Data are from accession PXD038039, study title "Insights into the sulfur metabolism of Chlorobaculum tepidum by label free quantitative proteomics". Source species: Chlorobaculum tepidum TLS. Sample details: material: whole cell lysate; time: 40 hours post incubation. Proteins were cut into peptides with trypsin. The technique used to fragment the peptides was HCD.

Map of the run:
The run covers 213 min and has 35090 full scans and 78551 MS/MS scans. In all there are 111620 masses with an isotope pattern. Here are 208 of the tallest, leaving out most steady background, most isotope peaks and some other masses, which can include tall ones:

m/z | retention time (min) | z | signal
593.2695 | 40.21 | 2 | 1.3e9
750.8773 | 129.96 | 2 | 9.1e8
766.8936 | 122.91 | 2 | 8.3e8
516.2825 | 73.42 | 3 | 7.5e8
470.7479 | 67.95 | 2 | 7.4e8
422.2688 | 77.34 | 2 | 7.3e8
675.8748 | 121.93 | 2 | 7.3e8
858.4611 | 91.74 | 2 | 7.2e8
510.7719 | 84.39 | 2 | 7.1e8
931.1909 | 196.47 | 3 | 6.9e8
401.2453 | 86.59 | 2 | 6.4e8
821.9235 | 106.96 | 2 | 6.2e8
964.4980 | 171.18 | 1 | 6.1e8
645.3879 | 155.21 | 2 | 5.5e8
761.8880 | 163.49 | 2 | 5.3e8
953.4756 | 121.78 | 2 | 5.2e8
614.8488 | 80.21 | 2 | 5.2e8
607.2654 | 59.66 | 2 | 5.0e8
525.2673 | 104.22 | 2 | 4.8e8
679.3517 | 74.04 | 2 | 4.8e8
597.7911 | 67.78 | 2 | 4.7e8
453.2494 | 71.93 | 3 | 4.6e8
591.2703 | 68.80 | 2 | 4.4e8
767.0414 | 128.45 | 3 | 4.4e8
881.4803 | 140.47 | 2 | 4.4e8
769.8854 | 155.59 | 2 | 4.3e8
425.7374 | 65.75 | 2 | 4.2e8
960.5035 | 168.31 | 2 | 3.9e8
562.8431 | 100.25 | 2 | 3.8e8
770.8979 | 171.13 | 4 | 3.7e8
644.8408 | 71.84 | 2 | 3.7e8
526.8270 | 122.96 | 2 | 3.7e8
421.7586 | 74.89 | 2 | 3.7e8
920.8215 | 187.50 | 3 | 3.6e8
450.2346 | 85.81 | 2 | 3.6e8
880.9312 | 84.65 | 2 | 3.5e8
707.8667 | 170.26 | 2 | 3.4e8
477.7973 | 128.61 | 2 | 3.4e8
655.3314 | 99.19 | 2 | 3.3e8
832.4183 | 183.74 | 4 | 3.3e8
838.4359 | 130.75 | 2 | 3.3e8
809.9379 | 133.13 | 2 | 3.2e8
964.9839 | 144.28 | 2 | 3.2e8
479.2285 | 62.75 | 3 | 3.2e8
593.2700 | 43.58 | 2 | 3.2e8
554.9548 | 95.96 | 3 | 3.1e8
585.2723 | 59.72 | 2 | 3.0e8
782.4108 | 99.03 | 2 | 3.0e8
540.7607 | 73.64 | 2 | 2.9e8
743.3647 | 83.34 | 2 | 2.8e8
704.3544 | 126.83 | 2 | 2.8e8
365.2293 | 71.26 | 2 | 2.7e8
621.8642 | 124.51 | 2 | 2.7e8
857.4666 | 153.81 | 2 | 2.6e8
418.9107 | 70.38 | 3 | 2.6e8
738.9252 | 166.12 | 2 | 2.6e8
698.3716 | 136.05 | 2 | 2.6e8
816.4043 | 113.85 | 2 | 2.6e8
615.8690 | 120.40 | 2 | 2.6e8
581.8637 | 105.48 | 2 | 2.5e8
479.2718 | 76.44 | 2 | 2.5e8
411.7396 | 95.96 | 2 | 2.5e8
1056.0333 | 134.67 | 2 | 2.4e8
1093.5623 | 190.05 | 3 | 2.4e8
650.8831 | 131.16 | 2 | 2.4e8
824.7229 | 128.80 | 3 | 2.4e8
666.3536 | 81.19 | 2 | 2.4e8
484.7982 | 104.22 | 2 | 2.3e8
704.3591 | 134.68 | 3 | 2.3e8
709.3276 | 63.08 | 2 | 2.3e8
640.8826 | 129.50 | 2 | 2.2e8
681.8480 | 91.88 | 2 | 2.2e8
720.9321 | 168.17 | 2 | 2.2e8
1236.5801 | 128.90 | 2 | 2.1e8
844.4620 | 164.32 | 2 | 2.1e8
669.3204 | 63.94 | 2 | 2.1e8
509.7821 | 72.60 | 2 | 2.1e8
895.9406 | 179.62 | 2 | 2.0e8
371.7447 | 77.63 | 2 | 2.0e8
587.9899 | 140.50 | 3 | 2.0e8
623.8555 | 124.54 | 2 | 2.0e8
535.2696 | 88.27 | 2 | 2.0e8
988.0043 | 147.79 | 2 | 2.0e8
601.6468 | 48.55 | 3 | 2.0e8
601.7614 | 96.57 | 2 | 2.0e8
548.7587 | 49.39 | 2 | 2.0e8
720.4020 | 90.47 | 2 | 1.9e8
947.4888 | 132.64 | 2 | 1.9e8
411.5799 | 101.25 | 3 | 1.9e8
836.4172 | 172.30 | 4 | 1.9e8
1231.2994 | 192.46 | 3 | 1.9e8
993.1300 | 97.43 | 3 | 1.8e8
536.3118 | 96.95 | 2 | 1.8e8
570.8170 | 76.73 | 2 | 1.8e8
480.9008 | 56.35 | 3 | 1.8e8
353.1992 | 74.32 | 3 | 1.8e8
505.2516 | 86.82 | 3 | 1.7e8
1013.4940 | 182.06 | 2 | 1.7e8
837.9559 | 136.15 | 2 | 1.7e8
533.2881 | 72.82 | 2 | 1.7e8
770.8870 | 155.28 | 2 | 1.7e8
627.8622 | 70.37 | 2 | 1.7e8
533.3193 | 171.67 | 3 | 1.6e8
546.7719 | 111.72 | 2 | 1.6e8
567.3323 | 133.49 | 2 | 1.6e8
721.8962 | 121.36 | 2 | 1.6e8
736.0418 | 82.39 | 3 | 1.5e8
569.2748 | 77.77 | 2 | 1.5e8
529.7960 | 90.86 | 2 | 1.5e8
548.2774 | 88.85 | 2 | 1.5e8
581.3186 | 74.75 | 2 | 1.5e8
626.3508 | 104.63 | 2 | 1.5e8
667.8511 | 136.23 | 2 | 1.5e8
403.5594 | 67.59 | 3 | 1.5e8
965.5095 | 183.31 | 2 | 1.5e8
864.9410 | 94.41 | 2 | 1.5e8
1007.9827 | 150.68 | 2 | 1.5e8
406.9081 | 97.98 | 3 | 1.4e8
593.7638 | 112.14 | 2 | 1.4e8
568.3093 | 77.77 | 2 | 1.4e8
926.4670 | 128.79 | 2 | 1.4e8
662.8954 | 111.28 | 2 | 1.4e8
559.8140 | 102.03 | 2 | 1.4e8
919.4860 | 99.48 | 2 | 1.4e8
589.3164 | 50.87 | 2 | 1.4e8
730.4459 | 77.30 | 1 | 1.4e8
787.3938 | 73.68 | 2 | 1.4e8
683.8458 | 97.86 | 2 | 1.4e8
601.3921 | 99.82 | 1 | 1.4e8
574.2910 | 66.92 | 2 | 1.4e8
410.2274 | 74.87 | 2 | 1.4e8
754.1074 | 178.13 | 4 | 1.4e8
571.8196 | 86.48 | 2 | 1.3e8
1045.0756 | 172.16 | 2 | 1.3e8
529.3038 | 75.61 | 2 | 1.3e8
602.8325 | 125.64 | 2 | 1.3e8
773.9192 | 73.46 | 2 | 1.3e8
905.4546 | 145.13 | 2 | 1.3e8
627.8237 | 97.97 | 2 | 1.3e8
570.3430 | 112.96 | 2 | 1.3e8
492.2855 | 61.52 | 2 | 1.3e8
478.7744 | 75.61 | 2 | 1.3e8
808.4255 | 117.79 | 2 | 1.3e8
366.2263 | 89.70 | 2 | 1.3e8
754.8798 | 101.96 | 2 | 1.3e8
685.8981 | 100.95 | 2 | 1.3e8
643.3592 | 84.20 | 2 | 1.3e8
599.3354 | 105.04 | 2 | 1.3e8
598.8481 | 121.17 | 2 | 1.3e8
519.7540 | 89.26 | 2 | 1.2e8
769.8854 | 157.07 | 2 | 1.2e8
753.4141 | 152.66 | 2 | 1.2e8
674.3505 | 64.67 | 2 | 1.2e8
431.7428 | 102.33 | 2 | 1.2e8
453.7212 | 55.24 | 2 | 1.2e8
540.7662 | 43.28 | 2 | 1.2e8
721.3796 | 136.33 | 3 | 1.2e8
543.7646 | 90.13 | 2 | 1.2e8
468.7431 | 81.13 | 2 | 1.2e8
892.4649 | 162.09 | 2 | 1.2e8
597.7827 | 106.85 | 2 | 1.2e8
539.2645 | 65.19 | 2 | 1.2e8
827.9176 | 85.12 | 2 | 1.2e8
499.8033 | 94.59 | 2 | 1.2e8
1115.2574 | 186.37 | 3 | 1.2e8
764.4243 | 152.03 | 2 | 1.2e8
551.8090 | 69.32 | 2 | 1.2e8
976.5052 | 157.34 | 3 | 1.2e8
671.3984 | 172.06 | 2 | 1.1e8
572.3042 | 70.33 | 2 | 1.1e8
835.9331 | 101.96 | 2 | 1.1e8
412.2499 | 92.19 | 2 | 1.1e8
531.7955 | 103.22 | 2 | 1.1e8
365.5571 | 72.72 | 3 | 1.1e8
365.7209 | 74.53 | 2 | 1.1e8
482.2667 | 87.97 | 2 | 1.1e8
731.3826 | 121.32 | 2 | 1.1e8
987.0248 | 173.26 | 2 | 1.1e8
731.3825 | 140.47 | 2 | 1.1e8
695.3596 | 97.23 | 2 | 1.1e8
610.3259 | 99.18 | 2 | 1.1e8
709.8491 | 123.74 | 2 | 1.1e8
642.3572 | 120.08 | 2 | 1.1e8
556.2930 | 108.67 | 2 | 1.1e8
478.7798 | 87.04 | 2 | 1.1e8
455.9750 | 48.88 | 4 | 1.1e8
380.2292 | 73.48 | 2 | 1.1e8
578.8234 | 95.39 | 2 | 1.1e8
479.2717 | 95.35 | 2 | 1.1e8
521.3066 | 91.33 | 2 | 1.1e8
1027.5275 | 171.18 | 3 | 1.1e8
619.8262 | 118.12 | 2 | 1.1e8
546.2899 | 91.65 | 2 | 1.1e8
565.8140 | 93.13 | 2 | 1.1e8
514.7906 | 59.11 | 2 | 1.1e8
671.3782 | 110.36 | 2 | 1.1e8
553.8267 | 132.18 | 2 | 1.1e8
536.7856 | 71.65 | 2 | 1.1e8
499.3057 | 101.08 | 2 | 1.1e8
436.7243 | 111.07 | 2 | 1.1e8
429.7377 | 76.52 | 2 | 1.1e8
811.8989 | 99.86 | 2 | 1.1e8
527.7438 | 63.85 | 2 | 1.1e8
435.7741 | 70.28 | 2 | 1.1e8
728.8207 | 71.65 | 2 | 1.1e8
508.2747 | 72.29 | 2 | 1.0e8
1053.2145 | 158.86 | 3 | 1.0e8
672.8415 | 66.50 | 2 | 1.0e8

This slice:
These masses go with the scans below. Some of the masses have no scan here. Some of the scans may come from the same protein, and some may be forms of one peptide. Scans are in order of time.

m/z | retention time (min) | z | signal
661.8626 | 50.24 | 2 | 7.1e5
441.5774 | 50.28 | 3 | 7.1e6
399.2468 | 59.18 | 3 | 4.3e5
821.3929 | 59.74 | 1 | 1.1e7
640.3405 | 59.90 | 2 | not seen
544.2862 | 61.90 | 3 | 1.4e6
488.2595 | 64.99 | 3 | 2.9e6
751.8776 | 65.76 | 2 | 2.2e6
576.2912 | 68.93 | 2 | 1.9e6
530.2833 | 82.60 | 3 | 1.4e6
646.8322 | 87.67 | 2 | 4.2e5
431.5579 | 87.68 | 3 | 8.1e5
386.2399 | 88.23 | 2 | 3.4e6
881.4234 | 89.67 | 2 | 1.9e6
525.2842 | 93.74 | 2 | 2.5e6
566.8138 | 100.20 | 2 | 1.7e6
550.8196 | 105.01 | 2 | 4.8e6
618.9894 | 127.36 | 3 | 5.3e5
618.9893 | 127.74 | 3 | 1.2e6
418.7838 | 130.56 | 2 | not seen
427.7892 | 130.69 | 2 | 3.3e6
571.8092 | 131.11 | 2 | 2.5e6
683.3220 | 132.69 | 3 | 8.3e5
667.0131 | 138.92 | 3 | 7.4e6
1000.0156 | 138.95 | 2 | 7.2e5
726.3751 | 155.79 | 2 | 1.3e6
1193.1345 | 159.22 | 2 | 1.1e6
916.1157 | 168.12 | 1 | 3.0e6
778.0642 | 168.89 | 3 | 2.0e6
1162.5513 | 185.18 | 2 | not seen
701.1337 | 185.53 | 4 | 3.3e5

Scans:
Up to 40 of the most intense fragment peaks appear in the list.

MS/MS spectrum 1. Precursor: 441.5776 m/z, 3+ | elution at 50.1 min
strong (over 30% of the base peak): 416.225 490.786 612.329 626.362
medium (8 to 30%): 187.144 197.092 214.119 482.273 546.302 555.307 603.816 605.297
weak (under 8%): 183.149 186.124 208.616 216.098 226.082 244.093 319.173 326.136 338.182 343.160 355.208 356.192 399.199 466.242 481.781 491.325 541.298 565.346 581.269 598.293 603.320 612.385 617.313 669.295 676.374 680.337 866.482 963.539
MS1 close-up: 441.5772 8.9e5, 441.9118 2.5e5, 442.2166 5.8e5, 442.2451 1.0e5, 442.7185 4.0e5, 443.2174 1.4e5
Best match: VNEPTRPIPSGR, almost certain, 99%
From: Bacteriochlorophyll c synthase (bchK, Q8KB06)
Assigned peaks:
a2+ 186.12
b2-NH3+ 197.09
y4++ 208.62
b2+ 214.12
NE-CO internal 216.10
NE-H2O internal 226.08
NE internal 244.09
y3+ 319.17
b3-NH3+ 326.14
b3+ 343.16
PTR internal 355.21
y4-NH3+ 399.20
y4+ 416.23
y9-H2O++ 481.78
y9-NH3++ 482.27
y9++ 490.79
b10++ 546.30
y10++ 555.31
PTRPI internal 565.35
y11-H2O++ 603.32
y11-NH3++ 603.82
y11++ 612.33
y6+ 626.36
b6-NH3+ 680.34
y8-NH3+ 866.48
y9-NH3+ 963.54

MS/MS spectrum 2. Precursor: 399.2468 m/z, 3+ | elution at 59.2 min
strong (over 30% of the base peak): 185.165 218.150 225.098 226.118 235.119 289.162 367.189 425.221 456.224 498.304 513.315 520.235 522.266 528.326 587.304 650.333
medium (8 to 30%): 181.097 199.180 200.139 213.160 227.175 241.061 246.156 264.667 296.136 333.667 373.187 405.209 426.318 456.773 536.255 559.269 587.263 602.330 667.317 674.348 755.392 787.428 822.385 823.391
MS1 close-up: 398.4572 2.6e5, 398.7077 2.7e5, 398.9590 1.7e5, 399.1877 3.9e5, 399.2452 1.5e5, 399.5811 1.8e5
Best match: AVLLRDPQKR, highly likely, 90%
From: Internalin-related protein (CT0836, Q8KE54)
Assigned peaks:
y4++ 264.67
y7++ 456.77
y8++ 513.32
y4+ 528.33

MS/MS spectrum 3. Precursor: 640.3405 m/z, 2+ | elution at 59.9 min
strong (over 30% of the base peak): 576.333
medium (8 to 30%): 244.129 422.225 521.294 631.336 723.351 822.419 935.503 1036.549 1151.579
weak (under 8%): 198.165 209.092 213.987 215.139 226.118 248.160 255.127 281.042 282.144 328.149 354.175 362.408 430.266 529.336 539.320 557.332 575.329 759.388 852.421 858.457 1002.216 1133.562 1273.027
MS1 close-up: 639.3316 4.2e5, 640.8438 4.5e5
Best match: KDTLVSDVSSTK, almost certain, 99%
From: Prephenate dehydrogenase (tyrA, Q8KG84)
Assigned peaks:
TL internal 215.14
b2-H2O+ 226.12
b2+ 244.13
y2+ 248.16
b3-NH3+ 328.15
y4+ 422.23
y5+ 521.29
a5+ 529.34
b5-H2O+ 539.32
b5+ 557.33
parent-H2O++ 631.34
y7+ 723.35
b7+ 759.39
y8+ 822.42
b8+ 858.46
y9+ 935.50
y10+ 1036.55
b11+ 1133.56
y11+ 1151.58

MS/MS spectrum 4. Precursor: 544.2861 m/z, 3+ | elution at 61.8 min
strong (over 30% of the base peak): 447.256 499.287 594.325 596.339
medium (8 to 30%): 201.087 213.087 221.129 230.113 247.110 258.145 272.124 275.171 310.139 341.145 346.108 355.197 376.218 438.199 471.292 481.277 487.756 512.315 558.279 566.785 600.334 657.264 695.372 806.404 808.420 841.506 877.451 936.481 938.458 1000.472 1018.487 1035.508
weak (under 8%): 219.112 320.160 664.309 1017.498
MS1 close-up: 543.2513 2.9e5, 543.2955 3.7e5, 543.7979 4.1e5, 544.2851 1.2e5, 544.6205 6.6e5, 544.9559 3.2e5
Best match: KVAEAPPDQTFATQK, almost certain, 99%
From: TonB family protein (CT1583, Q8KC43)
Assigned peaks:
AE internal 201.09
PD internal 213.09
FA internal 219.11
QT internal 230.11
y2-NH3+ 258.15
AEA internal 272.12
y2+ 275.17
PPD internal 310.14
TFA internal 320.16
PDQ internal 341.15
y3+ 376.22
PPDQ internal 438.20
y4+ 447.26
a5+ 471.29
b5-H2O+ 481.28
b5+ 499.29
y10++ 566.79
y5+ 594.33
b6+ 596.34
y6+ 695.37
y7-NH3+ 806.40
b8+ 808.42
b9+ 936.48
y8+ 938.46
y9-H2O+ 1017.50
y9-NH3+ 1018.49
y9+ 1035.51

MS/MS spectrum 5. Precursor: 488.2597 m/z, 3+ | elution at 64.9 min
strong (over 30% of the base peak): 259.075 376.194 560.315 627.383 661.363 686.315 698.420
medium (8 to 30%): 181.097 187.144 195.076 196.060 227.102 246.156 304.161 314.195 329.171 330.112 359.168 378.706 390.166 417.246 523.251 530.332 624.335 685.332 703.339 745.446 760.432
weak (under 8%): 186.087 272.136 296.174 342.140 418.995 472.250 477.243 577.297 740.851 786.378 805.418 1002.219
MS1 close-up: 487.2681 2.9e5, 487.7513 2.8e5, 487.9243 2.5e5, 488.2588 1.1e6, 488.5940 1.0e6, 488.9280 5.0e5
Best match: QGKPEYVTAISNR, highly likely, 90%
From: SsrA-binding protein (smpB, Q8KEW8)
Assigned peaks:
b2+ 186.09
PE internal 227.10
y2-NH3+ 272.14
b3-H2O+ 296.17
y3-NH3+ 359.17
y3+ 376.19
PEY internal 390.17
y4-NH3+ 472.25
b5-NH3+ 523.25
y5+ 560.32
y6+ 661.36
b6-H2O+ 685.33
b6-NH3+ 686.32
b6+ 703.34
y7+ 760.43
Further peaks fit a co-eluting peptide: EM[Oxidation]APLIER, charge 2, m/z 487.75; its peaks: y2+ 304.16, y3+ 417.25, y4+ 530.33, y5+ 627.38, y6+ 698.42

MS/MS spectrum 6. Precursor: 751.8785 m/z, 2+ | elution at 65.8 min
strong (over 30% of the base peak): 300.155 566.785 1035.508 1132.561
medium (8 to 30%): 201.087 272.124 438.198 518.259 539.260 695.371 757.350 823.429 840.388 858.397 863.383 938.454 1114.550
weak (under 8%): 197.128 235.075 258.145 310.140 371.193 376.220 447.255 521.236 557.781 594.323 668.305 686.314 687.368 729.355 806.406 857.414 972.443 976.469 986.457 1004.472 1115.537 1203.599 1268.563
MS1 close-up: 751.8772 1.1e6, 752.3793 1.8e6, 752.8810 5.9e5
Against scan 4, this peptide measures about 128.09 Da lighter. Recurring here: scan 4's y3+, y4+, y5+, y6+, y8+, y9+ and y10++. Moved by the same mass: that scan's b5+ to 371.19 (b4+ here).
Best match: VAEAPPDQTFATQK, almost certain, 99%
From: TonB family protein (CT1583, Q8KC43)
Assigned peaks:
AE internal 201.09
y2-NH3+ 258.15
AEA internal 272.12
b3+ 300.16
PPD internal 310.14
b4+ 371.19
y3+ 376.22
PPDQ internal 438.20
y4+ 447.26
y9++ 518.26
y10-H2O++ 557.78
y10++ 566.79
y5+ 594.32
PPDQTF internal 686.31
y6+ 695.37
y7-NH3+ 806.41
y7+ 823.43
y8+ 938.45
y9+ 1035.51
y10-H2O+ 1114.55
y10-NH3+ 1115.54
y10+ 1132.56
y11+ 1203.60

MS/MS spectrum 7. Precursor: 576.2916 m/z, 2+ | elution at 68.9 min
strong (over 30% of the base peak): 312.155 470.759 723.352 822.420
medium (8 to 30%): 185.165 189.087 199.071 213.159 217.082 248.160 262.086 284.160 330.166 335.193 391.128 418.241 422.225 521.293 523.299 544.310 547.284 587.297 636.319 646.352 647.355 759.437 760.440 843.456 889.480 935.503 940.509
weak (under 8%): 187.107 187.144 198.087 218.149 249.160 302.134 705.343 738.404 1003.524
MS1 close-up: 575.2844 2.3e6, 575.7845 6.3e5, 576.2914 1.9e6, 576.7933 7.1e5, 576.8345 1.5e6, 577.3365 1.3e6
Relative to scan 3, this peptide measures about 128.10 Da lighter. Shared peaks include scan 3's y2+, y4+, y5+, y7+, y8+ and y9+.
Best match: DTLVSDVSSTK, almost certain, 99%
From: Prephenate dehydrogenase (tyrA, Q8KG84)
Assigned peaks:
LV-CO internal 185.17
VS internal 187.11
a2+ 189.09
b2-H2O+ 199.07
LV internal 213.16
b2+ 217.08
y2+ 248.16
VSD internal 302.13
b3-H2O+ 312.16
b3+ 330.17
y3+ 335.19
y4+ 422.23
y5+ 521.29
y6+ 636.32
y7-H2O+ 705.34
y7+ 723.35
y8+ 822.42
y9+ 935.50
Further peaks fit a co-eluting peptide: M[Oxidation]NELVEAATR, charge 2, m/z 575.28; its peaks: b2+ 262.09, b3+ 391.13, y4+ 418.24, y5+ 547.28, y6+ 646.35, y7+ 759.44

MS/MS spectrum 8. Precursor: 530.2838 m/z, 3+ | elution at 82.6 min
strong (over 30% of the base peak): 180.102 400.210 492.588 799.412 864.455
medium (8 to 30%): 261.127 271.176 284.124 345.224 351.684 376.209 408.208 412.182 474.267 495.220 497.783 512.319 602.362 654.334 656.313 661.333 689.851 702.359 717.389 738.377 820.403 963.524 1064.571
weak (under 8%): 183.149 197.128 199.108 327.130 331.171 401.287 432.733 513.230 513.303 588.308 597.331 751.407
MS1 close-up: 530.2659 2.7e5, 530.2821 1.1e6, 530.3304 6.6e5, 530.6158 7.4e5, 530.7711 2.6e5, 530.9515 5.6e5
Best match: IPADQTVFDKEAVR, almost certain, 99%
From: TonB family protein (CT1583, Q8KC43)
Assigned peaks:
a2+ 183.15
PAD internal 284.12
y3+ 345.22
PADQ internal 412.18
y7++ 432.73
y4+ 474.27
y13+++ 492.59
PADQT internal 513.23
y10-NH3++ 588.31
y5+ 602.36
y11++ 654.33
y12++ 689.85
y6+ 717.39
y13++ 738.38
y7+ 864.46
y8+ 963.52
y9+ 1064.57

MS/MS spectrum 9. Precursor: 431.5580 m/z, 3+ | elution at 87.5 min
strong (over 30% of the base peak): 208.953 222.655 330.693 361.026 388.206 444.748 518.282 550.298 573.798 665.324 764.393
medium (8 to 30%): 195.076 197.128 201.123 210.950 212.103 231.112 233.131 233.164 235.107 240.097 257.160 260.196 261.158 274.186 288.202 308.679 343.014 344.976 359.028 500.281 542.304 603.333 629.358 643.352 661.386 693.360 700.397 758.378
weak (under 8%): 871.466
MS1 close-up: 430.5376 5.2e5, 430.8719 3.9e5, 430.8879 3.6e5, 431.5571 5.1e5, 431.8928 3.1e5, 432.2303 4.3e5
Best match: EQFLDTDRLR, almost certain, 99%
From: TonB family protein (CT1583, Q8KC43)
Assigned peaks:
y3++ 222.66
FL-CO internal 233.16
b2-H2O+ 240.10
FL internal 261.16
y2+ 288.20
y5++ 330.69
y6++ 388.21
y7++ 444.75
y8++ 518.28
y4-NH3+ 542.30
y9-NH3++ 573.80
y5-NH3+ 643.35
y6-NH3+ 758.38
y7-NH3+ 871.47

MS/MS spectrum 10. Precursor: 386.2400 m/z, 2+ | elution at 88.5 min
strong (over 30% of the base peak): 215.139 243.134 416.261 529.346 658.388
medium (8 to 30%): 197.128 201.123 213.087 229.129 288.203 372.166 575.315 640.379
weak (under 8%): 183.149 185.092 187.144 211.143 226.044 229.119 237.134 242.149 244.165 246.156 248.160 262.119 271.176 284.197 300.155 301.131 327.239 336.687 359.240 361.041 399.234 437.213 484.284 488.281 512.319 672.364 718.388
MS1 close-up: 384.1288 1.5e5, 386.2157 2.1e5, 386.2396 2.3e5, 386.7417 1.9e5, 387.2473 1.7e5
Best match: IELGLAR, almost certain, 99%
From: SsrA-binding protein (smpB, Q8KEW8)
Assigned peaks:
a2+ 215.14
y2-NH3+ 229.13
GLA internal 242.15
b2+ 243.13
y2+ 246.16
LGL internal 284.20
ELG internal 300.16
y3+ 359.24
y4-NH3+ 399.23
y4+ 416.26
y5-NH3+ 512.32
y5+ 529.35
y6-H2O+ 640.38
y6+ 658.39

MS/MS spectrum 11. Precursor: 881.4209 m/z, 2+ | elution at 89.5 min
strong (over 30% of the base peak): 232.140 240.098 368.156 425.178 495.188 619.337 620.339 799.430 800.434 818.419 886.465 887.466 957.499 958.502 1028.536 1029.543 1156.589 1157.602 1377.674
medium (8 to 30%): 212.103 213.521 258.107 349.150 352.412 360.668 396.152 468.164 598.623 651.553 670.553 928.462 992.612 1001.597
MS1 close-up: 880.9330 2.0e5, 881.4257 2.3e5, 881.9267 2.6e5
Best match: EQQGYQAASPELLDGR, highly likely, 90%
From: Prephenate dehydrogenase (tyrA, Q8KG84)
Assigned peaks:
y2+ 232.14
b2-H2O+ 240.10
b2+ 258.11
QGY internal 349.15
b3-H2O+ 368.16
b4-H2O+ 425.18
y7+ 799.43
y8+ 886.47
y9+ 957.50
y10+ 1028.54
y11+ 1156.59
y11+ isotope 1157.60

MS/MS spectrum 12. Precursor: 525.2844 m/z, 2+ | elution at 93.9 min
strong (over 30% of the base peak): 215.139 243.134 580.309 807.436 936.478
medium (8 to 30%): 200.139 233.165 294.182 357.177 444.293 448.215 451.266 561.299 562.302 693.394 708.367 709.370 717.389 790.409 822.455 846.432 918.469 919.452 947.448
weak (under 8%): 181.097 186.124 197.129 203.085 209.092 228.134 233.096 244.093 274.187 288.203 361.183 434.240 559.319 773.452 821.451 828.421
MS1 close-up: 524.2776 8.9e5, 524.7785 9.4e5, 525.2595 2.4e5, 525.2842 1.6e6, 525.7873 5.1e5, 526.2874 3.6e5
Best match: LENLEYLR, almost certain, 99%
From: Internalin-related protein (CT0836, Q8KE54)
Assigned peaks:
NL-CO internal 200.14
a2+ 215.14
NL internal 228.13
b2+ 243.13
EN internal 244.09
y2+ 288.20
b3+ 357.18
y3-NH3+ 434.24
y3+ 451.27
y4-H2O+ 562.30
y4+ 580.31
y5+ 693.39
y6-NH3+ 790.41
y6+ 807.44
y7-H2O+ 918.47
y7-NH3+ 919.45
y7+ 936.48
Further peaks fit a co-eluting peptide: EPIFLSGER, charge 2, m/z 524.28; its peaks: y3+ 361.18, y4+ 448.22, y5+ 561.30, y6+ 708.37, y7+ 821.45

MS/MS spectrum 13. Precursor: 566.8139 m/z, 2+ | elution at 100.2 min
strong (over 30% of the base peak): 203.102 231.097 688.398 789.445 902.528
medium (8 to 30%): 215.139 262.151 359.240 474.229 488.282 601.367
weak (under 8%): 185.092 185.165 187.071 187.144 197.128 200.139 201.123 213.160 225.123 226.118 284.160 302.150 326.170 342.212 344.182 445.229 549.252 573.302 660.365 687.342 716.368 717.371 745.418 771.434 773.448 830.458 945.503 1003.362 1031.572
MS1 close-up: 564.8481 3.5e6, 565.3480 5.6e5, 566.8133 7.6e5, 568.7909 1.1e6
Best match: TEITSIEALR, almost certain, 99%
From: Internalin-related protein (CT0836, Q8KE54)
Assigned peaks:
IT-CO internal 187.14
IT-H2O internal 197.13
SI internal 201.12
a2+ 203.10
IT internal 215.14
b2+ 231.10
b3-H2O+ 326.17
y3-NH3+ 342.21
b3+ 344.18
y3+ 359.24
b4+ 445.23
y4+ 488.28
y5+ 601.37
y6+ 688.40
y7-H2O+ 771.43
y7+ 789.45
y8+ 902.53
y9+ 1031.57

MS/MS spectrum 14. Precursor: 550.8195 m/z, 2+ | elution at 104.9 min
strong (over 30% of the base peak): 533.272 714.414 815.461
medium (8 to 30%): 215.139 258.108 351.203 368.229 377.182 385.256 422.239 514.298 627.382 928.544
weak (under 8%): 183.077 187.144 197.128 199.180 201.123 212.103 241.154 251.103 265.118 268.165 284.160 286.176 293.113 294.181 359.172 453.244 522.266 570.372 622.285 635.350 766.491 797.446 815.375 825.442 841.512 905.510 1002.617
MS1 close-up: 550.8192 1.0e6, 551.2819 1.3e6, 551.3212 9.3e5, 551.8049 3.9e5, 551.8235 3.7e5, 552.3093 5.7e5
Best match: TAITSLEPLR, almost certain, 99%
From: Internalin-related protein (CT0836, Q8KE54)
Assigned peaks:
IT-CO internal 187.14
IT-H2O internal 197.13
SL internal 201.12
IT internal 215.14
b3-H2O+ 268.17
b3+ 286.18
y3-NH3+ 368.23
y3+ 385.26
y4+ 514.30
y5+ 627.38
y6+ 714.41
y7-H2O+ 797.45
y7+ 815.46
y8+ 928.54

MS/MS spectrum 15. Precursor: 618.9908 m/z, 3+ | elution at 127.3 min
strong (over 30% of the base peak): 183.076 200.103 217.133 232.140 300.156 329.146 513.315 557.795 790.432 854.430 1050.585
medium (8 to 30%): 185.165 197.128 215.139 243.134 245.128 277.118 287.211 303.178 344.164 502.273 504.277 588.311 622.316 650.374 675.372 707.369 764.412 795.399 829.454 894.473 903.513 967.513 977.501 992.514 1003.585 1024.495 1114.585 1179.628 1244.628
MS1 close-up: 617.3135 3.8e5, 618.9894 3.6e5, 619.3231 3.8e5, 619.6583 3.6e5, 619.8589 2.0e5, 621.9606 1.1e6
Best match: AQELGIEFIGM[Oxidation]HPIAGR, almost certain, 99%
From: Prephenate dehydrogenase (tyrA, Q8KG84)
Assigned peaks:
b2-NH3+ 183.08
b2+ 200.10
EL-CO internal 215.14
y2+ 232.14
EL internal 243.13
EF internal 277.12
ELG internal 300.16
y3+ 303.18
b3+ 329.15
y5+ 513.32
y10++ 557.80
y11++ 622.32
y6+ 650.37
y13-CH4SO++ 675.37
y13++ 707.37
y8-CH4SO+ 790.43
y8+ 854.43
y9-CH4SO+ 903.51
y9+ 967.51
y10-CH4SO+ 1050.59
y10+ 1114.59
y11-CH4SO+ 1179.63

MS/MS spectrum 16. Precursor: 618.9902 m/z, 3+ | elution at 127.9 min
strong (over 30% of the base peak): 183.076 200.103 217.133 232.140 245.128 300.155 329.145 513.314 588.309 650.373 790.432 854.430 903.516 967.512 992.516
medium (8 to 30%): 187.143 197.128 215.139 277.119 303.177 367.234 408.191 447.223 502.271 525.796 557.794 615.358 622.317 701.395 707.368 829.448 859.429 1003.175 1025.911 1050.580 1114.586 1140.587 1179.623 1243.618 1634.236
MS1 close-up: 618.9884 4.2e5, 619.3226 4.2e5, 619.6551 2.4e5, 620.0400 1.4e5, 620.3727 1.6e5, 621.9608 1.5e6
Same precursor as scan 15. Shared peaks include scan 15's y5+, y6+, y8+, y9+, y10+, y10++, y11++ and y13++.
Best match: AQELGIEFIGM[Oxidation]HPIAGR, almost certain, 99%
From: Prephenate dehydrogenase (tyrA, Q8KG84)
Assigned peaks:
b2-NH3+ 183.08
b2+ 200.10
y2+ 232.14
EF internal 277.12
ELG internal 300.16
y3+ 303.18
b3+ 329.15
GIEF internal 447.22
y5+ 513.31
y10-CH4SO++ 525.80
y10++ 557.79
y11++ 622.32
y6+ 650.37
y13++ 707.37
y8-CH4SO+ 790.43
y8+ 854.43
y9-CH4SO+ 903.52
y9+ 967.51
y10-CH4SO+ 1050.58
y10+ 1114.59
y11-CH4SO+ 1179.62
y11+ 1243.62

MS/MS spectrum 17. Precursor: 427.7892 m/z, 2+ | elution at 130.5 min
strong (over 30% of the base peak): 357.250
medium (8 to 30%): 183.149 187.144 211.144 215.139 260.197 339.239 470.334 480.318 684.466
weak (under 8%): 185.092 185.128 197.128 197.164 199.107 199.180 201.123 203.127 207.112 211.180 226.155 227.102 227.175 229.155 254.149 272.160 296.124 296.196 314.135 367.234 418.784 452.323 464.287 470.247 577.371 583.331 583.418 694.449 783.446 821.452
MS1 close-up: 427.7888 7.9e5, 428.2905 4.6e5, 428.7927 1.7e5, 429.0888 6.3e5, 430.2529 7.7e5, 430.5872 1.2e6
Best match: GLTLIPLK, almost certain, 99%
From: SsrA-binding protein (smpB, Q8KEW8)
Assigned peaks:
IP-CO internal 183.15
LT-CO internal 187.14
LT-H2O internal 197.13
LI-CO internal 199.18
IP internal 211.14
LT internal 215.14
LI internal 227.18
b3-H2O+ 254.15
y2+ 260.20
b3+ 272.16
y3-H2O+ 339.24
y3+ 357.25
b4-H2O+ 367.23
parent-H2O++ 418.78
y4-H2O+ 452.32
y4+ 470.33
b5-H2O+ 480.32
b6-H2O+ 577.37
y5+ 583.42
y6+ 684.47

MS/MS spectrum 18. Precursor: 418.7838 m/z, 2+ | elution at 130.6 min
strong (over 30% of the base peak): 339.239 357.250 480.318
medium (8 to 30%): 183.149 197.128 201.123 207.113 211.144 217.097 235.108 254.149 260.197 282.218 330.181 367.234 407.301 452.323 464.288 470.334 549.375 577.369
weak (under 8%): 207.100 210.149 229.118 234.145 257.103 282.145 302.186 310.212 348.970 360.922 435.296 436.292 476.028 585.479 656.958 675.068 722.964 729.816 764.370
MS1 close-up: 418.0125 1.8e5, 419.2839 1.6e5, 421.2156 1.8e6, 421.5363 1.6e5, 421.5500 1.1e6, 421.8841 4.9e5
Against scan 17, the neutral mass is about 18.01 Da lighter. Recurring here: that scan's y2+, y3+ and y4+. Shifted by that mass: scan 17's b3+ to 254.15.
Best match: GLT[Dehydrated]LIPLK, more likely than not, 80%
From: SsrA-binding protein (smpB, Q8KEW8), if the peptide is right
Assigned peaks:
b3+ 254.15
y2+ 260.20
LT[Dehydrated]L internal 310.21
y3-H2O+ 339.24
y3+ 357.25
b4+ 367.23
y4-H2O+ 452.32
y4+ 470.33
b5+ 480.32
a6+ 549.38
b6+ 577.37

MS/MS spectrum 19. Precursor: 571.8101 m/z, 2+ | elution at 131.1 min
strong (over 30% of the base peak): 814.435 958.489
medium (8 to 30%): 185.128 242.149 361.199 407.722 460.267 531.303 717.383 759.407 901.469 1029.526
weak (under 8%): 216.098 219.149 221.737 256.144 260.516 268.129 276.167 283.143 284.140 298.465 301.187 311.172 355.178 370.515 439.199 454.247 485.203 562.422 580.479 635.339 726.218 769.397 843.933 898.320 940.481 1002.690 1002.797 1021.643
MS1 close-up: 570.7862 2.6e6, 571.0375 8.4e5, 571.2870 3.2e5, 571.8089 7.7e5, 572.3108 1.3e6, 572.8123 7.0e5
Best match: LAGSPWAVWR, almost certain, 99%
From: Prephenate dehydrogenase (tyrA, Q8KG84)
Assigned peaks:
b2+ 185.13
AGS internal 216.10
b3+ 242.15
PW-CO internal 256.14
PW internal 284.14
b4-H2O+ 311.17
PWA internal 355.18
y2+ 361.20
y6++ 407.72
PWAV internal 454.25
y3+ 460.27
y4+ 531.30
y5+ 717.38
y6+ 814.44
y7+ 901.47
y8-H2O+ 940.48
y8+ 958.49
y9+ 1029.53

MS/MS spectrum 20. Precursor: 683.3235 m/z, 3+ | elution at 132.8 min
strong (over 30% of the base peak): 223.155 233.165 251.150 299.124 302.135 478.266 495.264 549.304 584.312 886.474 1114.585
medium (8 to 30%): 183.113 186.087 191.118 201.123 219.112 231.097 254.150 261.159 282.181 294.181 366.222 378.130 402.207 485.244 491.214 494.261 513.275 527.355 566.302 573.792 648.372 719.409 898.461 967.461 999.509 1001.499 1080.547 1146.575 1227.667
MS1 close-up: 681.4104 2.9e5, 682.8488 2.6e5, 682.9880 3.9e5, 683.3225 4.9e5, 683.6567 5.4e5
Best match: no reliable match

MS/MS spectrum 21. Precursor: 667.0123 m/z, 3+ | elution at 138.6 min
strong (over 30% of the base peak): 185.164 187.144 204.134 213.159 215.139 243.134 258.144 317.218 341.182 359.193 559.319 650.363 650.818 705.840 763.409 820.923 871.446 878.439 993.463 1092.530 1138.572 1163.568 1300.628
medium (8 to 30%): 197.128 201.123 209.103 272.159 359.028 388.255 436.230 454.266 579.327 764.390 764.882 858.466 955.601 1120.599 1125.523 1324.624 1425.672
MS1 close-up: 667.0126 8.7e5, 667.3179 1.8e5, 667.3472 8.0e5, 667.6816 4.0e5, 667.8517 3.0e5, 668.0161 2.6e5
Best match: SGITLVQHAVDDGFGNAIGK, almost certain, 99%
From: Bacteriochlorophyll c synthase (bchK, Q8KB06)
Assigned peaks:
LV-CO internal 185.16
IT-CO internal 187.14
IT-H2O internal 197.13
y2+ 204.13
HA internal 209.10
LV internal 213.16
IT internal 215.14
b3+ 258.14
GIT internal 272.16
y3+ 317.22
b4-H2O+ 341.18
b4+ 359.19
y4+ 388.26
VQHA internal 436.23
b5-H2O+ 454.27
y6+ 559.32
y13++ 650.82
y14-H2O++ 705.84
y8+ 763.41
y16++ 820.92
y17++ 871.45
y9+ 878.44
y10+ 993.46
y11+ 1092.53
y12+ 1163.57
y13+ 1300.63

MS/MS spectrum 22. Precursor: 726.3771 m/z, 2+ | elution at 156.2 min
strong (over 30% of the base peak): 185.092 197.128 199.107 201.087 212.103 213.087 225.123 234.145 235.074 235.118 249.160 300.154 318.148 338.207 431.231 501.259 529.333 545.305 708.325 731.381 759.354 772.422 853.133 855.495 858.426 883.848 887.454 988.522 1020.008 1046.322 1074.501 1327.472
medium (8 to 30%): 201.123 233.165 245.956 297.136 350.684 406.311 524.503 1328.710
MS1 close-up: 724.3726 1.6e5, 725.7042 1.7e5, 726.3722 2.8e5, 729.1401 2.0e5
Best match: none found
Some peaks fit a peptide that may have been co-isolated: M[Oxidation]AVIELVDYAEAPSAAPVVSK, charge 3, m/z 726.04; its peaks: y2+ 234.15, b3+ 318.15, b4+ 431.23, y5+ 529.33, y9+ 855.50, b8+ 887.45

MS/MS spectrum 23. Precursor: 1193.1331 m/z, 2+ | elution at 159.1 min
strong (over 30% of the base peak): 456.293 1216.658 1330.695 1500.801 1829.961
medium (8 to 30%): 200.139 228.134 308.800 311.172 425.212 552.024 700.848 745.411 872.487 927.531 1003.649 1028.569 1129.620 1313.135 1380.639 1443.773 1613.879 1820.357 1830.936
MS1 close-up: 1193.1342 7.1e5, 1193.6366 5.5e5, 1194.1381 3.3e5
Best match: NLTNLSELGINSTGVSSLEPLAR, almost certain, 99%
From: Internalin-related protein (CT0836, Q8KE54)
Assigned peaks:
a2+ 200.14
b2+ 228.13
b3-H2O+ 311.17
b4-H2O+ 425.21
y4+ 456.29
y8+ 872.49
y10+ 1028.57
y11+ 1129.62
y12+ 1216.66
y13+ 1330.70
y14+ 1443.77
y15+ 1500.80
y16+ 1613.88
y18+ 1829.96

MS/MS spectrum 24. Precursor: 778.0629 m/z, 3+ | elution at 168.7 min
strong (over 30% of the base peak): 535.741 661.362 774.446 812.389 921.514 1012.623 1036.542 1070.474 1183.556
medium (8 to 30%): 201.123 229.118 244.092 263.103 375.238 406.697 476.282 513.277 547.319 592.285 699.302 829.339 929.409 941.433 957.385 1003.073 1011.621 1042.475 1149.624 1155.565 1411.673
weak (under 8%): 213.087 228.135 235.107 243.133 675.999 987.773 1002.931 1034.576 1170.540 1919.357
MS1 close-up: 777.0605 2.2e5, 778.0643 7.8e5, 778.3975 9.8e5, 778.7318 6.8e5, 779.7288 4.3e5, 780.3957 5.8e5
Best match: IQRDPSDEELLDFLNATSLR, almost certain, 99%
From: Internalin-related protein (CT0836, Q8KE54)
Assigned peaks:
SL internal 201.12
DP internal 213.09
LN internal 228.14
LD internal 229.12
DF-CO internal 235.11
EL internal 243.13
DF internal 263.10
y3+ 375.24
b7++ 406.70
y4+ 476.28
b4+ 513.28
b9++ 535.74
y5+ 547.32
b10++ 592.29
y6+ 661.36
y7+ 774.45
b7+ 812.39
y8+ 921.51
b8+ 941.43
y9+ 1036.54
a9+ 1042.48
b9+ 1070.47
y10+ 1149.62
a10+ 1155.57
b10+ 1183.56
b12+ 1411.67

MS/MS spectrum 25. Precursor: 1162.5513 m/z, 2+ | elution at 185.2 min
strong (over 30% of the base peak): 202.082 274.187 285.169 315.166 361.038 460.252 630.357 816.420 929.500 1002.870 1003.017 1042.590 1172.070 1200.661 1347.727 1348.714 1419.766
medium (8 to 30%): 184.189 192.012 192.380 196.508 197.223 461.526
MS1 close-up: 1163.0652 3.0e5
Best match: SNIADEM[Oxidation]EAFSALLADVAGEVR, highly likely, 90%
From: Prephenate dehydrogenase (tyrA, Q8KG84)
Assigned peaks:
b2+ 202.08
y2+ 274.19
b3+ 315.17
y4+ 460.25
y6+ 630.36
y8+ 816.42
y9+ 929.50
y10+ 1042.59
y12+ 1200.66
y13+ 1347.73

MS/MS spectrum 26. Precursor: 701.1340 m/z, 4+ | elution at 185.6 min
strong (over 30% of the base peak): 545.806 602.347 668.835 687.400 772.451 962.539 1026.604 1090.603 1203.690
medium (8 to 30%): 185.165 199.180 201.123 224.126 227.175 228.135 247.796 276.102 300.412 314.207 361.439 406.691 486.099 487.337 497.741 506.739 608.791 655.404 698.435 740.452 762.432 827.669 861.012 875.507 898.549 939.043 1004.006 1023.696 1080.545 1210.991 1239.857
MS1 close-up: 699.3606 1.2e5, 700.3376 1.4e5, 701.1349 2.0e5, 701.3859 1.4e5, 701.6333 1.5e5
Best match: M[Oxidation]QQGIHTISFVGLGLIGASLM[Oxidation]QALKR, highly likely, 90%
From: Prephenate dehydrogenase (tyrA, Q8KG84)
Assigned peaks:
LI-CO internal 199.18
IS internal 201.12
LI internal 227.18
GLG internal 228.14
b2+ 276.10
b7++ 406.69
y4+ 487.34
b9-H2O++ 497.74
b9++ 506.74
y10++ 545.81
y11++ 602.35
y13-CH4SO++ 655.40
y13++ 687.40
y6-CH4SO+ 698.44
y15-CH4SO++ 740.45
y6+ 762.43
y15++ 772.45
y7+ 875.51
y8-CH4SO+ 898.55
y18++ 939.04
y8+ 962.54
y10-CH4SO+ 1026.60
y10+ 1090.60
y11+ 1203.69

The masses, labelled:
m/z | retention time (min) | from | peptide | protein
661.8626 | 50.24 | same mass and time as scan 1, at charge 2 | VNEPTRPIPSGR | bchK
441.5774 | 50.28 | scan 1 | VNEPTRPIPSGR | bchK
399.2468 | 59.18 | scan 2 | AVLLRDPQKR | Internalin-related protein (Q8KE54)
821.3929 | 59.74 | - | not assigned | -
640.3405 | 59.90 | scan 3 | KDTLVSDVSSTK | tyrA
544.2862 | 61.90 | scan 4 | KVAEAPPDQTFATQK | TonB family protein (Q8KC43)
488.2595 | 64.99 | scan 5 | QGKPEYVTAISNR | smpB
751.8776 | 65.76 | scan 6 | VAEAPPDQTFATQK | TonB family protein (Q8KC43)
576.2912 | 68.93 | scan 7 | DTLVSDVSSTK | tyrA
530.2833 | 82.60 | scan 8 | IPADQTVFDKEAVR | TonB family protein (Q8KC43)
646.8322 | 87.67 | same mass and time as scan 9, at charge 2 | EQFLDTDRLR | TonB family protein (Q8KC43)
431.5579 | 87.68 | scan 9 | EQFLDTDRLR | TonB family protein (Q8KC43)
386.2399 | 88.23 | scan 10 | IELGLAR | smpB
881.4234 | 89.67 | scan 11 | EQQGYQAASPELLDGR | tyrA
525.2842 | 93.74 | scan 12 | LENLEYLR | Internalin-related protein (Q8KE54)
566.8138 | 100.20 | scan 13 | TEITSIEALR | Internalin-related protein (Q8KE54)
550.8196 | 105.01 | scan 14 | TAITSLEPLR | Internalin-related protein (Q8KE54)
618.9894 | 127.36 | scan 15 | AQELGIEFIGM[Oxidation]HPIAGR | tyrA
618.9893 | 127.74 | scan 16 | AQELGIEFIGM[Oxidation]HPIAGR | tyrA
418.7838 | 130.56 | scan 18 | GLT[Dehydrated]LIPLK (uncertain) | smpB, if the peptide is right
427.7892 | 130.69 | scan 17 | GLTLIPLK | smpB
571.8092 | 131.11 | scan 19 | LAGSPWAVWR | tyrA
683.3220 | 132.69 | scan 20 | not assigned | -
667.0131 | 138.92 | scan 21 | SGITLVQHAVDDGFGNAIGK | bchK
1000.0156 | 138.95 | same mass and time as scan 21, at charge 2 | SGITLVQHAVDDGFGNAIGK | bchK
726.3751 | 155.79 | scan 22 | not assigned | -
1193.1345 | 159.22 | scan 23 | NLTNLSELGINSTGVSSLEPLAR | Internalin-related protein (Q8KE54)
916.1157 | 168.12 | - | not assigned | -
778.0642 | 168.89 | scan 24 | IQRDPSDEELLDFLNATSLR | Internalin-related protein (Q8KE54)
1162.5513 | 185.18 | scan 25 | SNIADEM[Oxidation]EAFSALLADVAGEVR | tyrA
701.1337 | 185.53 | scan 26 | M[Oxidation]QQGIHTISFVGLGLIGASLM[Oxidation]QALKR | tyrA

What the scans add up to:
- Scans 1 and 21: 2 peptides of Bacteriochlorophyll c synthase (bchK, Q8KB06). These scans cover residues 107-118 and 303-322 of its 358 residues.
- Scans 2, 12, 13, 14, 23 and 24: 6 peptides of Internalin-related protein (CT0836, Q8KE54). These scans cover residues 104-113, 134-153, 267-307 and 311-320 of its 402 residues.
- Scans 3, 7, 11, 15, 16, 19, 25 and 26: 7 peptides of Prephenate dehydrogenase (tyrA, Q8KG84). These scans cover residues 1-26, 96-107, 114-146, 223-232 and 240-261 of its 288 residues.
- Scans 4, 6, 8 and 9: 4 peptides of TonB family protein (CT1583, Q8KC43). These scans cover residues 23-32, 129-143 and 222-235 of its 267 residues.
- Scans 5, 10 and 17: 3 peptides of SsrA-binding protein (smpB, Q8KEW8). These scans cover residues 5-17, 106-113 and 124-130 of its 157 residues. Scan 18 may belong here too.